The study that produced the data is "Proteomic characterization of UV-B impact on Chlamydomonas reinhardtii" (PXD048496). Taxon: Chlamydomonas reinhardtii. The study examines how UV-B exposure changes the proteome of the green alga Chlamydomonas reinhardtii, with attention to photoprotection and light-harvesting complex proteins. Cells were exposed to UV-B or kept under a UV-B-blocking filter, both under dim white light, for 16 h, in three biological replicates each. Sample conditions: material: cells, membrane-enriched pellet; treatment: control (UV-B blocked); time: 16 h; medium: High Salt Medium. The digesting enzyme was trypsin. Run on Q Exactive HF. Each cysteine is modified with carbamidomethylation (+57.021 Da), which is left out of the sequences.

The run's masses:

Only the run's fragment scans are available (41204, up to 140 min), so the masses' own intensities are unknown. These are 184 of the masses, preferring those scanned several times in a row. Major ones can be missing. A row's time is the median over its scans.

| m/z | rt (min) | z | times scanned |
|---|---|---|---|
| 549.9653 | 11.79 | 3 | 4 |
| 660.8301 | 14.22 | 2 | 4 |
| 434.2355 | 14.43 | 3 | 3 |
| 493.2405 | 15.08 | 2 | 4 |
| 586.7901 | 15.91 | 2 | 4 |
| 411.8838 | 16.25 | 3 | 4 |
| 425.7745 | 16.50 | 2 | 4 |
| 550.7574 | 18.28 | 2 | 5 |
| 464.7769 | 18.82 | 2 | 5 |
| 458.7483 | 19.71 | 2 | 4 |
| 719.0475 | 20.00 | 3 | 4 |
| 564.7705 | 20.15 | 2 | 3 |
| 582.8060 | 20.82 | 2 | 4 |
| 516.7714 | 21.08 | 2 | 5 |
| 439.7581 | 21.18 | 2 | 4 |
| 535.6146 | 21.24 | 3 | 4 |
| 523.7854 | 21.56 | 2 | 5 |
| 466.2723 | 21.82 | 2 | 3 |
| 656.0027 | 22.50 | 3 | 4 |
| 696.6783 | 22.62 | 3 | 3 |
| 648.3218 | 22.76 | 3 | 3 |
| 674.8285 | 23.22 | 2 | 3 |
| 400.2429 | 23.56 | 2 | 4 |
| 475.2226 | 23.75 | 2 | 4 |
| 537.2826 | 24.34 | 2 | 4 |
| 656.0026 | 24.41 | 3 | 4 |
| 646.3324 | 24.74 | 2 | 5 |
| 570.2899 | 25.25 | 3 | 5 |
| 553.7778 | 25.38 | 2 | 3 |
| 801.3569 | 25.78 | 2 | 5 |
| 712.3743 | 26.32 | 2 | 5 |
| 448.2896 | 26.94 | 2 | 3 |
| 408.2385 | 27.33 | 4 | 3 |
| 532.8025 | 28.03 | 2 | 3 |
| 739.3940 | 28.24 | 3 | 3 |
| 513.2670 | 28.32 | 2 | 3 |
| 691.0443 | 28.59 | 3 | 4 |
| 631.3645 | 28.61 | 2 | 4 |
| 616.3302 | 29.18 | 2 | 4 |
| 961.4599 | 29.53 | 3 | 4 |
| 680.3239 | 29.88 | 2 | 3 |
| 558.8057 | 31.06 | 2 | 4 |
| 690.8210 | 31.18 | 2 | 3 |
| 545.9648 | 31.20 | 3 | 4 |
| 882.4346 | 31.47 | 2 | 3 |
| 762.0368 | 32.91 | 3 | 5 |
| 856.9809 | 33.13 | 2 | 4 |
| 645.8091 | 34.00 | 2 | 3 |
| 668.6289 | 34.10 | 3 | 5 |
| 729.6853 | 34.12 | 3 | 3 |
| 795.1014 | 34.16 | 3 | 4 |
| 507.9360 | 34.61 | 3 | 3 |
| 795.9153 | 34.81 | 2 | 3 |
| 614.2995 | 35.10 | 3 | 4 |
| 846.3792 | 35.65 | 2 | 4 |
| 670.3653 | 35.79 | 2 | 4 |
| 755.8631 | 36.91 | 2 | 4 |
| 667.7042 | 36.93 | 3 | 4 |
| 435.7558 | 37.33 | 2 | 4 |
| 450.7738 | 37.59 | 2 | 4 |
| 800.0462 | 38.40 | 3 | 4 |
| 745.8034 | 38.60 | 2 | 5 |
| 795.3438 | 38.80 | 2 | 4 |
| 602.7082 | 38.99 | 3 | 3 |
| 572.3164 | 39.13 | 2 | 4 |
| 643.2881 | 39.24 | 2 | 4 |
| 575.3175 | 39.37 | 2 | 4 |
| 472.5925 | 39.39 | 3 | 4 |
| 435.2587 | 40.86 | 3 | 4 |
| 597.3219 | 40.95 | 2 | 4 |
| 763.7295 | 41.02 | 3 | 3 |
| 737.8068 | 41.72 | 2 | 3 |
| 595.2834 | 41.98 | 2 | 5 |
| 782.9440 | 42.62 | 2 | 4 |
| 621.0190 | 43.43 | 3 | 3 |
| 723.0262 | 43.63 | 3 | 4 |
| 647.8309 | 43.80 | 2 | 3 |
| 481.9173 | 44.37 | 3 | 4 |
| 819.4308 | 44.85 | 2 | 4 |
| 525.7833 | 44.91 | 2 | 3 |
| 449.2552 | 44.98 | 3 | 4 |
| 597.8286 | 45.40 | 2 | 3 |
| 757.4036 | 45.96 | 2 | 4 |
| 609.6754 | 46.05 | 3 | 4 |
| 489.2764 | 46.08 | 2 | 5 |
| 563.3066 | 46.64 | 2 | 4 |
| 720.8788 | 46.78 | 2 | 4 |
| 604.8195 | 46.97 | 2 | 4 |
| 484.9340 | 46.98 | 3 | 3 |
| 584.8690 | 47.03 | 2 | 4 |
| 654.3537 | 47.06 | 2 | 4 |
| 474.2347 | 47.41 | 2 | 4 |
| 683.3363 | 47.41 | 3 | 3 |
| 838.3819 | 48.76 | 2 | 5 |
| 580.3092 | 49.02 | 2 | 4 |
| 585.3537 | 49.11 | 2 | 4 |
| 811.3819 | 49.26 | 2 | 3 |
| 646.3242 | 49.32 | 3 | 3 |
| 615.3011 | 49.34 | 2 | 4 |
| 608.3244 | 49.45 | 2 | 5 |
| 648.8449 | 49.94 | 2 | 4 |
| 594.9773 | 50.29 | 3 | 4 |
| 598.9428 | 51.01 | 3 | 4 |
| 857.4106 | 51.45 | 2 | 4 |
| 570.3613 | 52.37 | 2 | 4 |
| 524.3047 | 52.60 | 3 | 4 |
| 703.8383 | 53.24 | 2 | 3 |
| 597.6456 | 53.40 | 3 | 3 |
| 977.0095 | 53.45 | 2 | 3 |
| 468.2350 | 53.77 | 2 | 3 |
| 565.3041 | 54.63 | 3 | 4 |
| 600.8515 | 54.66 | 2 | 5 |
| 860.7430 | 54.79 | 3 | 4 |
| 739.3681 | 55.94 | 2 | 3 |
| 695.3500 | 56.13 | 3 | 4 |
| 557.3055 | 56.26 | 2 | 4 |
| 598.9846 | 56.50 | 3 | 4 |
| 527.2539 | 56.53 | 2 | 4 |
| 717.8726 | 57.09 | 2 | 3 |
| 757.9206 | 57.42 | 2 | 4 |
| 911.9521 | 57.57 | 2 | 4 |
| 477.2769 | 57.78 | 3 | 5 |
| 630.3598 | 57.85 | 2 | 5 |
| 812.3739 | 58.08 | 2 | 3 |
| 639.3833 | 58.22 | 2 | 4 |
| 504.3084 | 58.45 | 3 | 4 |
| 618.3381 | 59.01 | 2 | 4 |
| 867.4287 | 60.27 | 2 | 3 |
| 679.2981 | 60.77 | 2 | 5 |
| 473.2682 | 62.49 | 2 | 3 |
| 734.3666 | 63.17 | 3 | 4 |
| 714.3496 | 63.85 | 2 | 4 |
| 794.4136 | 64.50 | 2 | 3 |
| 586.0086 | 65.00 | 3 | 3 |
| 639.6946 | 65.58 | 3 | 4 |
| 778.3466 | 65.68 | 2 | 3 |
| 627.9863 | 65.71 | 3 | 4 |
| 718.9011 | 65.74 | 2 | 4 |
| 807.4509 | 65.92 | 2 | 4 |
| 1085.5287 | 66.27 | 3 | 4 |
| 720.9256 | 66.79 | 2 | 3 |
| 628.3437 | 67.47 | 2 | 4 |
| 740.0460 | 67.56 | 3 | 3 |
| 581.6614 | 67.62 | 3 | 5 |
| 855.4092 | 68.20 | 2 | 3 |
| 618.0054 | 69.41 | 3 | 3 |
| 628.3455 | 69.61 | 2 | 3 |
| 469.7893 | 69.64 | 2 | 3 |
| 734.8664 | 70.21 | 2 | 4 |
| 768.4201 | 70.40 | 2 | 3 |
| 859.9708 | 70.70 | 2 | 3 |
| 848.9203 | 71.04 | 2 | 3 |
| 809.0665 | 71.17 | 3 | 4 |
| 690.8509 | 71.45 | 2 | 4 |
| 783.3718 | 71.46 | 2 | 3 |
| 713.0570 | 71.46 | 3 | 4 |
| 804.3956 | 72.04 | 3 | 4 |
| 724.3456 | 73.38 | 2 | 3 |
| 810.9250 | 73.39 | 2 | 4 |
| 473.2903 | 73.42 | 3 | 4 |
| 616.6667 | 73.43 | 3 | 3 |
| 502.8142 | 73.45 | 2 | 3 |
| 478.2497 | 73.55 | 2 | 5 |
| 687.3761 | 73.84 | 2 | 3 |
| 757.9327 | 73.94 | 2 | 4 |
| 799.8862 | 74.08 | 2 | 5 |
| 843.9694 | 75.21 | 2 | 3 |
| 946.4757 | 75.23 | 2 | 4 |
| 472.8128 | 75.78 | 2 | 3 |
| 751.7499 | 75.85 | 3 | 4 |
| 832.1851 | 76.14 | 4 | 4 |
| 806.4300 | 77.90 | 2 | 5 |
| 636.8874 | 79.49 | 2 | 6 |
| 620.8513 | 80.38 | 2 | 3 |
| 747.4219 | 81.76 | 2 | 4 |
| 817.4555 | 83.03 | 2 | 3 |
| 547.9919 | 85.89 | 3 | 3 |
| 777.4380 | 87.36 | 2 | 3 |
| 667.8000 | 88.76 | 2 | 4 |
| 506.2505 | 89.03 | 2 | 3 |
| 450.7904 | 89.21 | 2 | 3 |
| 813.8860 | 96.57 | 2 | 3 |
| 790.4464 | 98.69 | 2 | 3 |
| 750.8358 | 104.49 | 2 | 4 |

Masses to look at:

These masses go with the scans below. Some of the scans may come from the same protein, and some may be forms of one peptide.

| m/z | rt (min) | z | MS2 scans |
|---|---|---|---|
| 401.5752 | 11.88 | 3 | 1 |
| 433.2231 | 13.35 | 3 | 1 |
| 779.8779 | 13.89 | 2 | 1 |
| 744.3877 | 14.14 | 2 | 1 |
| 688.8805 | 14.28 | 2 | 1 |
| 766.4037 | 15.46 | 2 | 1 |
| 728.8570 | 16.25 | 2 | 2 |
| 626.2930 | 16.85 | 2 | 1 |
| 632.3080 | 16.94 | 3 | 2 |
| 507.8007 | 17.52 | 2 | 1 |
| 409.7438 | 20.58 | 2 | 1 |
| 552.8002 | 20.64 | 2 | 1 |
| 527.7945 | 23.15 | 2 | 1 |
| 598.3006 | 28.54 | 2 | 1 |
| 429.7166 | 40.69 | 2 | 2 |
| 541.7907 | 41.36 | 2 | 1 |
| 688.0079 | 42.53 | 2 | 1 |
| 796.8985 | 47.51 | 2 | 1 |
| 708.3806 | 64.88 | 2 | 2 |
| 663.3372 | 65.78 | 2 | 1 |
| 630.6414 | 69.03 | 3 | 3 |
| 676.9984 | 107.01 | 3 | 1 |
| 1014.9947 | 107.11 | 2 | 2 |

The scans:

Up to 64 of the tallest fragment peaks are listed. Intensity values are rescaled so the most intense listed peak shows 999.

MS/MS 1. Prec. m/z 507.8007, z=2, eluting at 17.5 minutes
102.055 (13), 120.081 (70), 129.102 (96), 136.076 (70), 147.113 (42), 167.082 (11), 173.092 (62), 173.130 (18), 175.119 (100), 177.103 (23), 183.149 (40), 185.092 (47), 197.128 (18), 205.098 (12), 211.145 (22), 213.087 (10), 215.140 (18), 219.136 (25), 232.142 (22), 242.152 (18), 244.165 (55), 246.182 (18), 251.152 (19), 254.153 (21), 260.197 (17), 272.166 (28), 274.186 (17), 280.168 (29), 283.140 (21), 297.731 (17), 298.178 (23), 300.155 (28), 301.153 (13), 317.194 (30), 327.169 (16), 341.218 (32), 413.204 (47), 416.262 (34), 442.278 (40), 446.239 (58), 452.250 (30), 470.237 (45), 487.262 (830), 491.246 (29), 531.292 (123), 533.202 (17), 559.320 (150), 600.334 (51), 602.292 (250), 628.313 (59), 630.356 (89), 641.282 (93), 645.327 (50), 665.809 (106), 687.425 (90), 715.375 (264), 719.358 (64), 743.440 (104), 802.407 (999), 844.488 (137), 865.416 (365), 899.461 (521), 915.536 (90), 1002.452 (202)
ID: VATLVEQVR
Est. probability: 90%
Source protein: Uncharacterized protein (CHLRE_08g361500v5, A0A2K3DGK2)
Labelled peaks: y1 = 175.12, y2 = 274.19, y4 = 531.29, y5 = 630.36, y6 = 743.44, y7 = 844.49, y8 = 915.54, b3-H2O = 254.15, a3 = 244.17, E immonium = 102.06

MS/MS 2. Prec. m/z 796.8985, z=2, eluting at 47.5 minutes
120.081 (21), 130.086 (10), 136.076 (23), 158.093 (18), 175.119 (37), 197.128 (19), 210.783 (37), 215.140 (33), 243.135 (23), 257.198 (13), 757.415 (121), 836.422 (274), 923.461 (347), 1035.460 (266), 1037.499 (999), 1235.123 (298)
ID: EIEALNSGTGGLFER
Est. probability: 90%
Source protein: Thioredoxin domain-containing protein (CHLRE_02g142351v5, A0A2K3E434)
Labelled peaks: y1 = 175.12, y8 = 836.42, y9 = 923.46, y10 = 1037.50, b2 = 243.14, y1-NH3 = 158.09, a2 = 215.14, F immonium = 120.08

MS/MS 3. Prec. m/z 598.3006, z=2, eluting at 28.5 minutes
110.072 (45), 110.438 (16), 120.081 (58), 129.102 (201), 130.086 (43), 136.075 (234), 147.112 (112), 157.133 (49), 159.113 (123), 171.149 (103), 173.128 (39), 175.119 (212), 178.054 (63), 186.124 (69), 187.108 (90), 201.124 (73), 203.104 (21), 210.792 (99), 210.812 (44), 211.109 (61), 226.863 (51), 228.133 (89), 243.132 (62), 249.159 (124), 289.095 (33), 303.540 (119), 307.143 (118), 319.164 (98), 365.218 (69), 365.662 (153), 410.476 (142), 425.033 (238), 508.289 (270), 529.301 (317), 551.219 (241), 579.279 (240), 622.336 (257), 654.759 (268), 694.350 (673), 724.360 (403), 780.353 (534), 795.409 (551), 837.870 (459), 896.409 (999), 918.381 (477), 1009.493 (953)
ID: SVLSDVAYGER
Est. probability: 55%
Source protein: SAM domain-containing protein (CHLRE_10g419950v5, A0A2K3D937), if the peptide is right
Labelled peaks: y1 = 175.12, y6 = 694.35, y8 = 896.41, y9 = 1009.49, b2 = 187.11, a2 = 159.11, Y immonium = 136.08

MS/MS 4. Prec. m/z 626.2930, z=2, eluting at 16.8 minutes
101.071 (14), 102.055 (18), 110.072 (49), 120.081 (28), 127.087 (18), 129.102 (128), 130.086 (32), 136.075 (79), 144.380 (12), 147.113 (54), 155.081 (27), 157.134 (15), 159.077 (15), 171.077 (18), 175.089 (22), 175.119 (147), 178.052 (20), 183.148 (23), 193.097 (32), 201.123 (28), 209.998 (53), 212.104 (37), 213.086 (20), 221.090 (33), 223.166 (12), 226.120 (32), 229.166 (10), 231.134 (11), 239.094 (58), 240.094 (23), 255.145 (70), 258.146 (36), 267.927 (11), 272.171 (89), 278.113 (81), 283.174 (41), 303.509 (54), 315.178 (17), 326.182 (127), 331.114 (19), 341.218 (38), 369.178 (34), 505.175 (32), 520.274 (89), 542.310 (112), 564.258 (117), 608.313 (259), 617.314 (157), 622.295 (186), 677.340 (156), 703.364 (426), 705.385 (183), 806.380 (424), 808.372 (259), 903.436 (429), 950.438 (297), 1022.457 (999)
ID: GYGAPELATCGR
Est. probability: 99%
Source protein: Dynein axonemal assembly factor 10 (dnaaf10, A8J3F6)
Labelled peaks: y1 = 175.12, y5 = 564.26, y6 = 677.34, y7 = 806.38, y8 = 903.44, b2 = 221.09, b3 = 278.11, a2 = 193.10, internal-GAP = 226.12, E immonium = 102.06, Y immonium = 136.08

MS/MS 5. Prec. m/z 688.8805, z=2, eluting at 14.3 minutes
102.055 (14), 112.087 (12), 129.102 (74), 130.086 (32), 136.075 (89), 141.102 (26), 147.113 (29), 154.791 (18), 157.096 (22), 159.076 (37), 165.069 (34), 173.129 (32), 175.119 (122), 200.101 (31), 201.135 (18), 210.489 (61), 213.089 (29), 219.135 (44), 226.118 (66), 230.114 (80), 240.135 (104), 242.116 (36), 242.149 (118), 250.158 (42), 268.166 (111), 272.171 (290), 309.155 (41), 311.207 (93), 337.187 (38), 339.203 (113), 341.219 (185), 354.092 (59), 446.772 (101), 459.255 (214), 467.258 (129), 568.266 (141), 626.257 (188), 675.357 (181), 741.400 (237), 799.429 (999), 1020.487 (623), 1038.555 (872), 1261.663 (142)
ID: GPLAPAAPAATPAGSK
Est. probability: 90%
Source protein: Uncharacterized protein (CHLRE_06g254600v5, A0A2K3DM91)
Labelled peaks: y1 = 147.11, y5 = 459.26, y9 = 799.43, y12 = 1038.56, b3 = 268.17, b4 = 339.20, y1-H2O = 129.10, y1-NH3 = 130.09, b3-H2O = 250.16, a4 = 311.21, internal-PAG = 226.12, internal-APA = 240.14, internal-PAAP = 337.19

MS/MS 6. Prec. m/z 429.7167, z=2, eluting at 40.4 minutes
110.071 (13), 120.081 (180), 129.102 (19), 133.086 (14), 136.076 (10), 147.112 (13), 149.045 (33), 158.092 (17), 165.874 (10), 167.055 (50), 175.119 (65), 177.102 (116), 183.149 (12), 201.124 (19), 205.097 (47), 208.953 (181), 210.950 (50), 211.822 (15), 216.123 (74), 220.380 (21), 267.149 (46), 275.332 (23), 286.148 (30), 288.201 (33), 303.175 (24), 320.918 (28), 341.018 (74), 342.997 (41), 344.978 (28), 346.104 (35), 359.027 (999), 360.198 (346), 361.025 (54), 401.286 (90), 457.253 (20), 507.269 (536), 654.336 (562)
ID: GFFFGGAR
Est. probability: 99%
Source protein: Mitochondrial substrate carrier protein (CHLRE_15g641200v5, A8JHJ5)
Labelled peaks: y1 = 175.12, y3 = 303.18, y4 = 360.20, y5 = 507.27, y6 = 654.34, b2 = 205.10, y1-NH3 = 158.09, y3-NH3 = 286.15, a2 = 177.10, F immonium = 120.08

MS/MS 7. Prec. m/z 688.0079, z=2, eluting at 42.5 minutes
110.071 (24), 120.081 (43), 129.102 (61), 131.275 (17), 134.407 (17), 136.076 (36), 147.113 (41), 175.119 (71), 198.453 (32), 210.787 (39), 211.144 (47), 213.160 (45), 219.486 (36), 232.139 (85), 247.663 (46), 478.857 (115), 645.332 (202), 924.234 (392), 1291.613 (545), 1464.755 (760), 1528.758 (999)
ID: unidentified

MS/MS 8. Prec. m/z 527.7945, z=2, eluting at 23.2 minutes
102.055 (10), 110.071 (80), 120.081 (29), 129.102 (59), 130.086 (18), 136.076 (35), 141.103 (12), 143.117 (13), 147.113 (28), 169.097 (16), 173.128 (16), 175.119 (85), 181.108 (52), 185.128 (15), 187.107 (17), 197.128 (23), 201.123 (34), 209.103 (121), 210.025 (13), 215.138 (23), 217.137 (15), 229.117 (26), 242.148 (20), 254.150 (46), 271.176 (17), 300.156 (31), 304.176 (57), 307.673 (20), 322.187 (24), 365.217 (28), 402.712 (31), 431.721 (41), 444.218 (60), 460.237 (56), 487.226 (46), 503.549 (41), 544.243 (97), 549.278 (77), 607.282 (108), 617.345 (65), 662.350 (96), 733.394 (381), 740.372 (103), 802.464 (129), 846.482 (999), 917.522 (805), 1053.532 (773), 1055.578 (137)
ID: HALAITSWR
Est. probability: 98%
Source protein: PsbP C-terminal domain-containing protein (CHLRE_07g328200v5, A8IHH9)
Labelled peaks: y1 = 175.12, y4 = 549.28, y6 = 733.39, y7 = 846.48, y8 = 917.52, b2 = 209.10, b3 = 322.19, b3-H2O = 304.18, a2 = 181.11, internal-AL = 185.13, internal-IT-H2O = 197.13, internal-IT = 215.14, H immonium = 110.07

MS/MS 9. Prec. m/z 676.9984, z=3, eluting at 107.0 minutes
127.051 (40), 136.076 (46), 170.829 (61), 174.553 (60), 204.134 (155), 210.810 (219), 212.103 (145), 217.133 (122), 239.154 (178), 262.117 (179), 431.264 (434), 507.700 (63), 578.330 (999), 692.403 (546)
ID: GSGDAAYPGGPFFNLFNLGK
Est. probability: 60%
Source protein: Chlorophyll a-b binding protein, chloroplastic (LHCA3, A0ABF7PHF8), if the peptide is right
Labelled peaks: y2 = 204.13, y4 = 431.26, y5 = 578.33, b2-H2O = 127.05, internal-PGG = 212.10, internal-FN = 262.12, Y immonium = 136.08

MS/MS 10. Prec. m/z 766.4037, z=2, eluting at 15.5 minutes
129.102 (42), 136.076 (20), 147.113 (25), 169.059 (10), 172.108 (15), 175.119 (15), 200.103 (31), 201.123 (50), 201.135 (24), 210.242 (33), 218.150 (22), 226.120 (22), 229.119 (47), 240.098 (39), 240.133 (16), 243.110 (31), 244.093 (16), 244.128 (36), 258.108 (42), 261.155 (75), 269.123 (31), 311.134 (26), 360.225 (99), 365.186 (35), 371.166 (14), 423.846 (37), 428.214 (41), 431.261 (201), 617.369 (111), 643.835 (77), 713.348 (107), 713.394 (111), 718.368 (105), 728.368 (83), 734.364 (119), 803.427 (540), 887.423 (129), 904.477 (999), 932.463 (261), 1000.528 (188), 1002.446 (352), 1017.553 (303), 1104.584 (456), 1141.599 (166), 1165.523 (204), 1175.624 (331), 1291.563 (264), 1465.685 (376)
ID: VEQASLTGESVAVNK
Est. probability: 99%
Source protein: P-type Ca(2+) transporter (CHLRE_05g242350v5, A0A2K3DSH1)
Labelled peaks: y1 = 147.11, y2 = 261.16, y3 = 360.23, y4 = 431.26, y6 = 617.37, y8 = 803.43, y9 = 904.48, y10 = 1017.55, y11 = 1104.58, y12 = 1175.62, b2 = 229.12, b4 = 428.21, y1-H2O = 129.10, y2-NH3 = 244.13, y10-NH3 = 1000.53, y13-NH3²⁺ = 643.84, a2 = 201.12, internal-QA-CO = 172.11, internal-QA = 200.10, internal-EQ-H2O = 240.10, internal-EQ = 258.11

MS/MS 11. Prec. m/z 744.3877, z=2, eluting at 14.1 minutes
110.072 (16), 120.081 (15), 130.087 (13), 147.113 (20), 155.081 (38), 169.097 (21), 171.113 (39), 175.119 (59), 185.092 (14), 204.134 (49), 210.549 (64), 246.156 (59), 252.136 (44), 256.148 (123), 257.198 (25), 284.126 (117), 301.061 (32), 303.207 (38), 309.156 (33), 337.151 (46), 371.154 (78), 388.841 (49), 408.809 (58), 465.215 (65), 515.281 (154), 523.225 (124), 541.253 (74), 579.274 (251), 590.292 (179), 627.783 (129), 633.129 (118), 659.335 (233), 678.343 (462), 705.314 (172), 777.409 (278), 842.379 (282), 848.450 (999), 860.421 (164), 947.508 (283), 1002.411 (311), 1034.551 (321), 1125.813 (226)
ID: VAPGESVAVVGSSGSGK
Est. probability: 99%
Source protein: Uncharacterized protein (CHLRE_13g604150v5, A0A2K3D1B2)
Labelled peaks: y1 = 147.11, y2 = 204.13, y7 = 579.27, y8 = 678.34, y9 = 777.41, y10 = 848.45, y11 = 947.51, y12 = 1034.55, y15²⁺ = 659.34, b2 = 171.11, b6 = 541.25, y1-NH3 = 130.09, internal-PG = 155.08, internal-AP = 169.10, internal-PGE = 284.13, internal-PGES = 371.15

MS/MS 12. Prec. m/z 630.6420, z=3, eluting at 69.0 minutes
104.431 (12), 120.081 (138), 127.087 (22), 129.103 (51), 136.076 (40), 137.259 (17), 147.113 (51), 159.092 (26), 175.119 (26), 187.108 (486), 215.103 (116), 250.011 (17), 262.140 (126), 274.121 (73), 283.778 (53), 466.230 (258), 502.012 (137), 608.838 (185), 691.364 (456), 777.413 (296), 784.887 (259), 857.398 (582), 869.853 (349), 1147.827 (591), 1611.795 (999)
ID: DVETFAM(ox)RFPTIGFDK
Est. probability: 90%
Source protein: Serine hydroxymethyltransferase (shmt, Q8W4V3)
Labelled peaks: y1 = 147.11, y2 = 262.14, y4 = 466.23, y7 = 777.41, b2 = 215.10, y1-H2O = 129.10, a2 = 187.11, F immonium = 120.08

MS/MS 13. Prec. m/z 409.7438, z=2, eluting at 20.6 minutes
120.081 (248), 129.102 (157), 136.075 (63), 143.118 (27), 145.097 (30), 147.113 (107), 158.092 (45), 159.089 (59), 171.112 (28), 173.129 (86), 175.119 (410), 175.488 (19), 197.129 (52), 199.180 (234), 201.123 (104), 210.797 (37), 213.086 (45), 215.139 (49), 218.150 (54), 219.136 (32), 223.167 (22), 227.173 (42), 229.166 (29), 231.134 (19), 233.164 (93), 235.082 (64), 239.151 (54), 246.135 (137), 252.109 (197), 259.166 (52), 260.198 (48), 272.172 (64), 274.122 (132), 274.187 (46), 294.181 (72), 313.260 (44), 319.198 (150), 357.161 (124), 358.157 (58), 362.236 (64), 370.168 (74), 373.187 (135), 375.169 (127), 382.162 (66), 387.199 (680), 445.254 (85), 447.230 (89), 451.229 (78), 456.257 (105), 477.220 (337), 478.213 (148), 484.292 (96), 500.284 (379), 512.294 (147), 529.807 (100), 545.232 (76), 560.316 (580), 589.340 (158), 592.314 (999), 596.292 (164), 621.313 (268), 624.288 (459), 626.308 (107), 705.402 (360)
ID: LLCLTAK
Est. probability: 95%
Source protein: Serine/threonine-protein phosphatase (CHLRE_06g292550v5, Q9XGU3)
Labelled peaks: y1 = 147.11, y2 = 218.15, y3 = 319.20, y5 = 592.31, y6 = 705.40, b2 = 227.17, b3 = 387.20, b4 = 500.28, y1-H2O = 129.10, y2-NH3 = 201.12, a2 = 199.18, internal-CLT-H2O = 357.16, internal-CLT = 375.17

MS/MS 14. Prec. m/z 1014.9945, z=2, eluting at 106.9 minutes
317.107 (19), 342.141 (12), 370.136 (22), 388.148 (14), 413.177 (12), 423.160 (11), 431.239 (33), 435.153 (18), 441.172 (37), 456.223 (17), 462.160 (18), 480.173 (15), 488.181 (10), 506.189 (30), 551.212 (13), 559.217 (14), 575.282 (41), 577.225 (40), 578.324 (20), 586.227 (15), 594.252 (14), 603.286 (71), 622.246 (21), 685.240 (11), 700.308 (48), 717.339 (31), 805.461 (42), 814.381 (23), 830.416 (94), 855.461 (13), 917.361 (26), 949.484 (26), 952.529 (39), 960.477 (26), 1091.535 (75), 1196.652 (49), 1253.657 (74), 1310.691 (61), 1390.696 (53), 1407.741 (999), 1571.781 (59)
ID: GSGDAAYPGGPFFNLFNLGK
Est. probability: 90%
Source protein: Chlorophyll a-b binding protein, chloroplastic (LHCA3, A0ABF7PHF8)
Labelled peaks: y5 = 578.32, y7 = 805.46, y8 = 952.53, y10 = 1196.65, y11 = 1253.66, y12 = 1310.69, y13 = 1407.74, b4 = 317.11, b5 = 388.15, b7 = 622.25, y13-NH3 = 1390.70, b5-H2O = 370.14, b6-H2O = 441.17, a7 = 594.25, internal-PGGPF = 456.22

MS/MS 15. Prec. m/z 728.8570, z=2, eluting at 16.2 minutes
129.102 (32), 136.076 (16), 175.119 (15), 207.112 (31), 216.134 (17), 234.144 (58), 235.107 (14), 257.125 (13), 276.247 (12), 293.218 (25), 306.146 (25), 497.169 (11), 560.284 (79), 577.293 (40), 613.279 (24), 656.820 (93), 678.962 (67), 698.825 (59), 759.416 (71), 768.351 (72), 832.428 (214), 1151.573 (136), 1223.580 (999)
ID: AYALRQEFEDSK
Est. probability: 90%
Source protein: NADH dehydrogenase [ubiquinone] 1 beta subcomplex subunit 9 (CHLRE_11g467668v5, Q6UKY8)
Labelled peaks: y2 = 234.14, y9 = 1151.57, b2 = 235.11, b3 = 306.15, b7 = 832.43, b10 = 1223.58, y1-H2O = 129.10, y2-H2O = 216.13, a2 = 207.11, Y immonium = 136.08

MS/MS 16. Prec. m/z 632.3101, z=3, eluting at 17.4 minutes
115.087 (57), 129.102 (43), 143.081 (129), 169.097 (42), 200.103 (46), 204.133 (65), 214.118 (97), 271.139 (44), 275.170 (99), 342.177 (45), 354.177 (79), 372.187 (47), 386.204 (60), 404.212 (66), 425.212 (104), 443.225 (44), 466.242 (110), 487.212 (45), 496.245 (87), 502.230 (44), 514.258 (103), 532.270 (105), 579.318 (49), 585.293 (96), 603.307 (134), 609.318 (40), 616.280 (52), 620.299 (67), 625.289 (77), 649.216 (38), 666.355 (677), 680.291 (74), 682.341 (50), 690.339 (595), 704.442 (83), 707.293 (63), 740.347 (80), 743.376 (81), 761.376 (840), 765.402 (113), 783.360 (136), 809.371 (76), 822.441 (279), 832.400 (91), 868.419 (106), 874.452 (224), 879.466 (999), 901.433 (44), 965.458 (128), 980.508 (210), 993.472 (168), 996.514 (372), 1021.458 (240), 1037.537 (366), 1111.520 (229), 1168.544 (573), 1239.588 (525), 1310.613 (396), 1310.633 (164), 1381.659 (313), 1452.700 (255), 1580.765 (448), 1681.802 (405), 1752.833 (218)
ID: no peptide assigned

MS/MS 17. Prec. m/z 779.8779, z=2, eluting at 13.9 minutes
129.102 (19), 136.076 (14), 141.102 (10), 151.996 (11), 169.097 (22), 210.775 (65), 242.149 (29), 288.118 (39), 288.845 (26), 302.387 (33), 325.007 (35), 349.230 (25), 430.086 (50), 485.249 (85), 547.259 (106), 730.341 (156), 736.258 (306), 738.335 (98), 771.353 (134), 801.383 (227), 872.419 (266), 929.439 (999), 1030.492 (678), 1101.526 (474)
ID: AAVTDATGAASSAAAD(-h2o)AR
Est. probability: 35%
Source protein: Uncharacterized protein (CHLRE_06g263250v5, A0A2K3DMT2), if the peptide is right
Labelled peaks: y5 = 485.25, y8 = 730.34, y9 = 801.38, y10 = 872.42, y11 = 929.44, y12 = 1030.49, y13 = 1101.53, b3 = 242.15, precursor-NH3²⁺ = 771.35, internal-TDA = 288.12

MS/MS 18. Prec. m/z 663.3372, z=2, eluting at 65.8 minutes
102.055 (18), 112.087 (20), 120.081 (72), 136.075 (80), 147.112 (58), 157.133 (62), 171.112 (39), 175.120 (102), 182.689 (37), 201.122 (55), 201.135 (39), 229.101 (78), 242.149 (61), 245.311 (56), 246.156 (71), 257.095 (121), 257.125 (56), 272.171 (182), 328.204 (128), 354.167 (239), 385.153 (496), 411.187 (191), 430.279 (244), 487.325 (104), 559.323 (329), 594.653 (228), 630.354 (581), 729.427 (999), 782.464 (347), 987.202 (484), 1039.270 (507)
ID: (pyro)-QELGGEVAEALAR
Est. probability: 99%
Source protein: RAP domain-containing protein (CHLRE_15g638050v5, A0A2K3CWT5)
Labelled peaks: y1 = 175.12, y2 = 246.16, y4 = 430.28, y5 = 559.32, y6 = 630.35, y7 = 729.43, b3 = 354.17, b4 = 411.19, internal-LG = 171.11, E immonium = 102.06, R-NH3 immonium = 112.09

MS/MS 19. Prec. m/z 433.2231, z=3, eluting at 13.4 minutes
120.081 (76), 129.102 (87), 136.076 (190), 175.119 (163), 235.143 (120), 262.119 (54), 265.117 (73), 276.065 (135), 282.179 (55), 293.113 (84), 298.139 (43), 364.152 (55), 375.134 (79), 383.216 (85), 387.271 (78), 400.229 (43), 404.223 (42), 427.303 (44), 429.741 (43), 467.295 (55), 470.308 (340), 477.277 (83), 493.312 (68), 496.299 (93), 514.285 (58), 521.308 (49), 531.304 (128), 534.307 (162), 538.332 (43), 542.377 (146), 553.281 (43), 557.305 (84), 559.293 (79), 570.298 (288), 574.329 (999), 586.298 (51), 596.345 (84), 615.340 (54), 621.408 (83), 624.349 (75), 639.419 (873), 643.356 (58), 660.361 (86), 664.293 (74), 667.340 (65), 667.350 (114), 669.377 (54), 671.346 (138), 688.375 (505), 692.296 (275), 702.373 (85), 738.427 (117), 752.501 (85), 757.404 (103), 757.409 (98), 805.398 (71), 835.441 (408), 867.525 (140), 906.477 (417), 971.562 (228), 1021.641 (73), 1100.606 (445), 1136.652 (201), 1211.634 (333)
ID: VYEAFNPSSKR
Est. probability: 99%
Source protein: Uncharacterized protein (CHLRE_17g721300v5, A8J6F2)
Labelled peaks: y1 = 175.12, y4 = 477.28, y5 = 574.33, y6 = 688.38, y7 = 835.44, y8 = 906.48, y5-NH3 = 557.31, y6-NH3 = 671.35, a2 = 235.14, internal-YEA = 364.15, F immonium = 120.08, Y immonium = 136.08
Probable co-eluting peptide: AQEIREEGVLR [z=3] - y3 = 387.27, y6 = 702.37, y8 = 971.56, y9 = 1100.61

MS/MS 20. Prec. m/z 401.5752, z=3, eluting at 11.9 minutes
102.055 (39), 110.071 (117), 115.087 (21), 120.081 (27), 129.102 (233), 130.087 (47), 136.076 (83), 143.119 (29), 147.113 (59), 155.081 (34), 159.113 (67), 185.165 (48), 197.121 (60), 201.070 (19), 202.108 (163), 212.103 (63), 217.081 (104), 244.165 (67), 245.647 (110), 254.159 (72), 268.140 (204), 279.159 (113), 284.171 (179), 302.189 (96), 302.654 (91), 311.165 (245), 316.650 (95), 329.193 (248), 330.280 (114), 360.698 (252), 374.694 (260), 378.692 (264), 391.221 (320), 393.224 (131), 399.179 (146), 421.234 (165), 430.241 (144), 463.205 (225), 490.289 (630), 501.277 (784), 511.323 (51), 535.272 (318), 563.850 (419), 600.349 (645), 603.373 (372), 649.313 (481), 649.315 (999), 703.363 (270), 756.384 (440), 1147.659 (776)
ID: RPHVLVATPGR
Est. probability: 99%
Source protein: RNA helicase (CHLRE_12g540200v5, A0A2K3D6Z4)
Labelled peaks: y3 = 329.19, y4 = 430.24, y5 = 501.28, y6 = 600.35, b2 = 254.16, b3 = 391.22, b4 = 490.29, b4²⁺ = 245.65, b5 = 603.37, b5²⁺ = 302.19, H immonium = 110.07

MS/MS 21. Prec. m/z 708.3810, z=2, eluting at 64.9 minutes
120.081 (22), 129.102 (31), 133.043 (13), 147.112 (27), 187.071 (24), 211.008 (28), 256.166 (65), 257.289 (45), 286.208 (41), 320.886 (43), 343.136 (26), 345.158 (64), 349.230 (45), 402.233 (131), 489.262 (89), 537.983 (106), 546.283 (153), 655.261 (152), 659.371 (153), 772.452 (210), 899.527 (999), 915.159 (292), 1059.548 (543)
ID: DALCALILGSPASK
Est. probability: 99%
Source protein: K Homology domain-containing protein (CHLRE_12g549700v5, A0A2K3D694)
Labelled peaks: y1 = 147.11, y4 = 402.23, y5 = 489.26, y6 = 546.28, y7 = 659.37, y8 = 772.45, b2 = 187.07, y1-H2O = 129.10, internal-ALC = 345.16, C(cam) immonium = 133.04

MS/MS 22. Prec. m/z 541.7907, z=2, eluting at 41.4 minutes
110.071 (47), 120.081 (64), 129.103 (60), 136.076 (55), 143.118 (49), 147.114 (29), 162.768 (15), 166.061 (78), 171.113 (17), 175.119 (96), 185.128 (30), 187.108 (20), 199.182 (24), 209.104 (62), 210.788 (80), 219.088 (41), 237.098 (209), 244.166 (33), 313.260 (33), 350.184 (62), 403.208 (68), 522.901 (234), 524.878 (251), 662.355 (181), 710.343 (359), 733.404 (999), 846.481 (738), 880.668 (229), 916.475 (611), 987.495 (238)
Compared with scan 8, this peptide measures about 27.99 Da heavier. Recurring here: that scan's y1, y6 and y7. Moved by the same mass: that scan's b2 to 237.10, b3 to 350.18.
ID: (fo)-HALAITSWR
Est. probability: 85%
Source protein: PsbP C-terminal domain-containing protein (CHLRE_07g328200v5, A8IHH9)
Labelled peaks: y1 = 175.12, y5 = 662.36, y6 = 733.40, y7 = 846.48, b1 = 166.06, b2 = 237.10, b3 = 350.18, b2-H2O = 219.09, b4-H2O = 403.21, a2 = 209.10, internal-AL = 185.13, H immonium = 110.07

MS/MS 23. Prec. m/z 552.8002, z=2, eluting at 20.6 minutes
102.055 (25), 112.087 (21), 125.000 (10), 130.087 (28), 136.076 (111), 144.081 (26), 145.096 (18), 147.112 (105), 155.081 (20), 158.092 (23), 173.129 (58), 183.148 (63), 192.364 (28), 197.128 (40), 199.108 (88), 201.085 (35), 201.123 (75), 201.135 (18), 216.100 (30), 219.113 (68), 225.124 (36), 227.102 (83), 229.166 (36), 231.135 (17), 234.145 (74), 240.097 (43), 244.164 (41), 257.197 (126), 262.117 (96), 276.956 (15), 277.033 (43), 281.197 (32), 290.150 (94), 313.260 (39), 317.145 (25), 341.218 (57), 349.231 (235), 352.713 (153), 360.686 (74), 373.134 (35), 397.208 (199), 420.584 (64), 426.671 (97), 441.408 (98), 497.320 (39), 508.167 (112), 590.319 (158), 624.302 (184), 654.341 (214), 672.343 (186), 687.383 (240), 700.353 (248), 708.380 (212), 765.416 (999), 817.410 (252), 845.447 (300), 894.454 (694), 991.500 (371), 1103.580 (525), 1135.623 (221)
ID: LPEGPTLYSK
Est. probability: 99%
Source protein: Era-type G domain-containing protein (CHLRE_02g141706v5, A0A2K3E4B6)
Labelled peaks: y1 = 147.11, y2 = 234.15, y7 = 765.42, y8 = 894.45, y9 = 991.50, b4 = 397.21, b7 = 708.38, y1-NH3 = 130.09, a2 = 183.15, E immonium = 102.06, Y immonium = 136.08

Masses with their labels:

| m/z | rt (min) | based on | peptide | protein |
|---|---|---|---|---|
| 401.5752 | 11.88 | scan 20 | RPHVLVATPGR | RNA helicase (A0A2K3D6Z4) |
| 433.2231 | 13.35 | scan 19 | VYEAFNPSSKR | Uncharacterized protein (A8J6F2) |
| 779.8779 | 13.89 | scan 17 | AAVTDATGAASSAAAD(-h2o)AR (only a guess) | Uncharacterized protein (A0A2K3DMT2), if the peptide is right |
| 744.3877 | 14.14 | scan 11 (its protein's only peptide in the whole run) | VAPGESVAVVGSSGSGK | Uncharacterized protein (A0A2K3D1B2) (rests on one peptide) |
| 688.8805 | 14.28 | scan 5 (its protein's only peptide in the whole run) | GPLAPAAPAATPAGSK | Uncharacterized protein (A0A2K3DM91) (rests on one peptide) |
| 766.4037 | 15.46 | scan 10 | VEQASLTGESVAVNK | P-type Ca(2+) transporter (A0A2K3DSH1) |
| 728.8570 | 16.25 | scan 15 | AYALRQEFEDSK | NADH dehydrogenase [ubiquinone] 1 beta subcomplex subunit 9 (Q6UKY8) |
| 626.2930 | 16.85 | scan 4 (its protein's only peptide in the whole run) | GYGAPELATCGR | dnaaf10 (rests on one peptide) |
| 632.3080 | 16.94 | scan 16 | unknown | - |
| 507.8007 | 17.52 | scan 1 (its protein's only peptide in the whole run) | VATLVEQVR | Uncharacterized protein (A0A2K3DGK2) (rests on one peptide) |
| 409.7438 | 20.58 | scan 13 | LLCLTAK | Serine/threonine-protein phosphatase (Q9XGU3) |
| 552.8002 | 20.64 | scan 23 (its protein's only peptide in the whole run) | LPEGPTLYSK | Era-type G domain-containing protein (A0A2K3E4B6) (rests on one peptide) |
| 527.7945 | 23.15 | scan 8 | HALAITSWR | PsbP C-terminal domain-containing protein (A8IHH9) |
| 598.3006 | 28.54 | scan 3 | SVLSDVAYGER (uncertain) | SAM domain-containing protein (A0A2K3D937), if the peptide is right |
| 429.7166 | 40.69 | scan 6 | GFFFGGAR | Mitochondrial substrate carrier protein (A8JHJ5) |
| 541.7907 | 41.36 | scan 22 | (fo)-HALAITSWR | PsbP C-terminal domain-containing protein (A8IHH9) |
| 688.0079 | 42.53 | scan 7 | unknown | - |
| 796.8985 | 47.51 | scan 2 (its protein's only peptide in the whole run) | EIEALNSGTGGLFER | Thioredoxin domain-containing protein (A0A2K3E434) (rests on one peptide) |
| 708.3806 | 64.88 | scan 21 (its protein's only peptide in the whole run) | DALCALILGSPASK | K Homology domain-containing protein (A0A2K3D694) (rests on one peptide) |
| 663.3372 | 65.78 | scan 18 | (pyro)-QELGGEVAEALAR | RAP domain-containing protein (A0A2K3CWT5) |
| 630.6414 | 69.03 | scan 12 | DVETFAM(ox)RFPTIGFDK | shmt |
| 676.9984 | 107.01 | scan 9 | GSGDAAYPGGPFFNLFNLGK (uncertain) | LHCA3, if the peptide is right |
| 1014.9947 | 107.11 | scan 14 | GSGDAAYPGGPFFNLFNLGK | LHCA3 |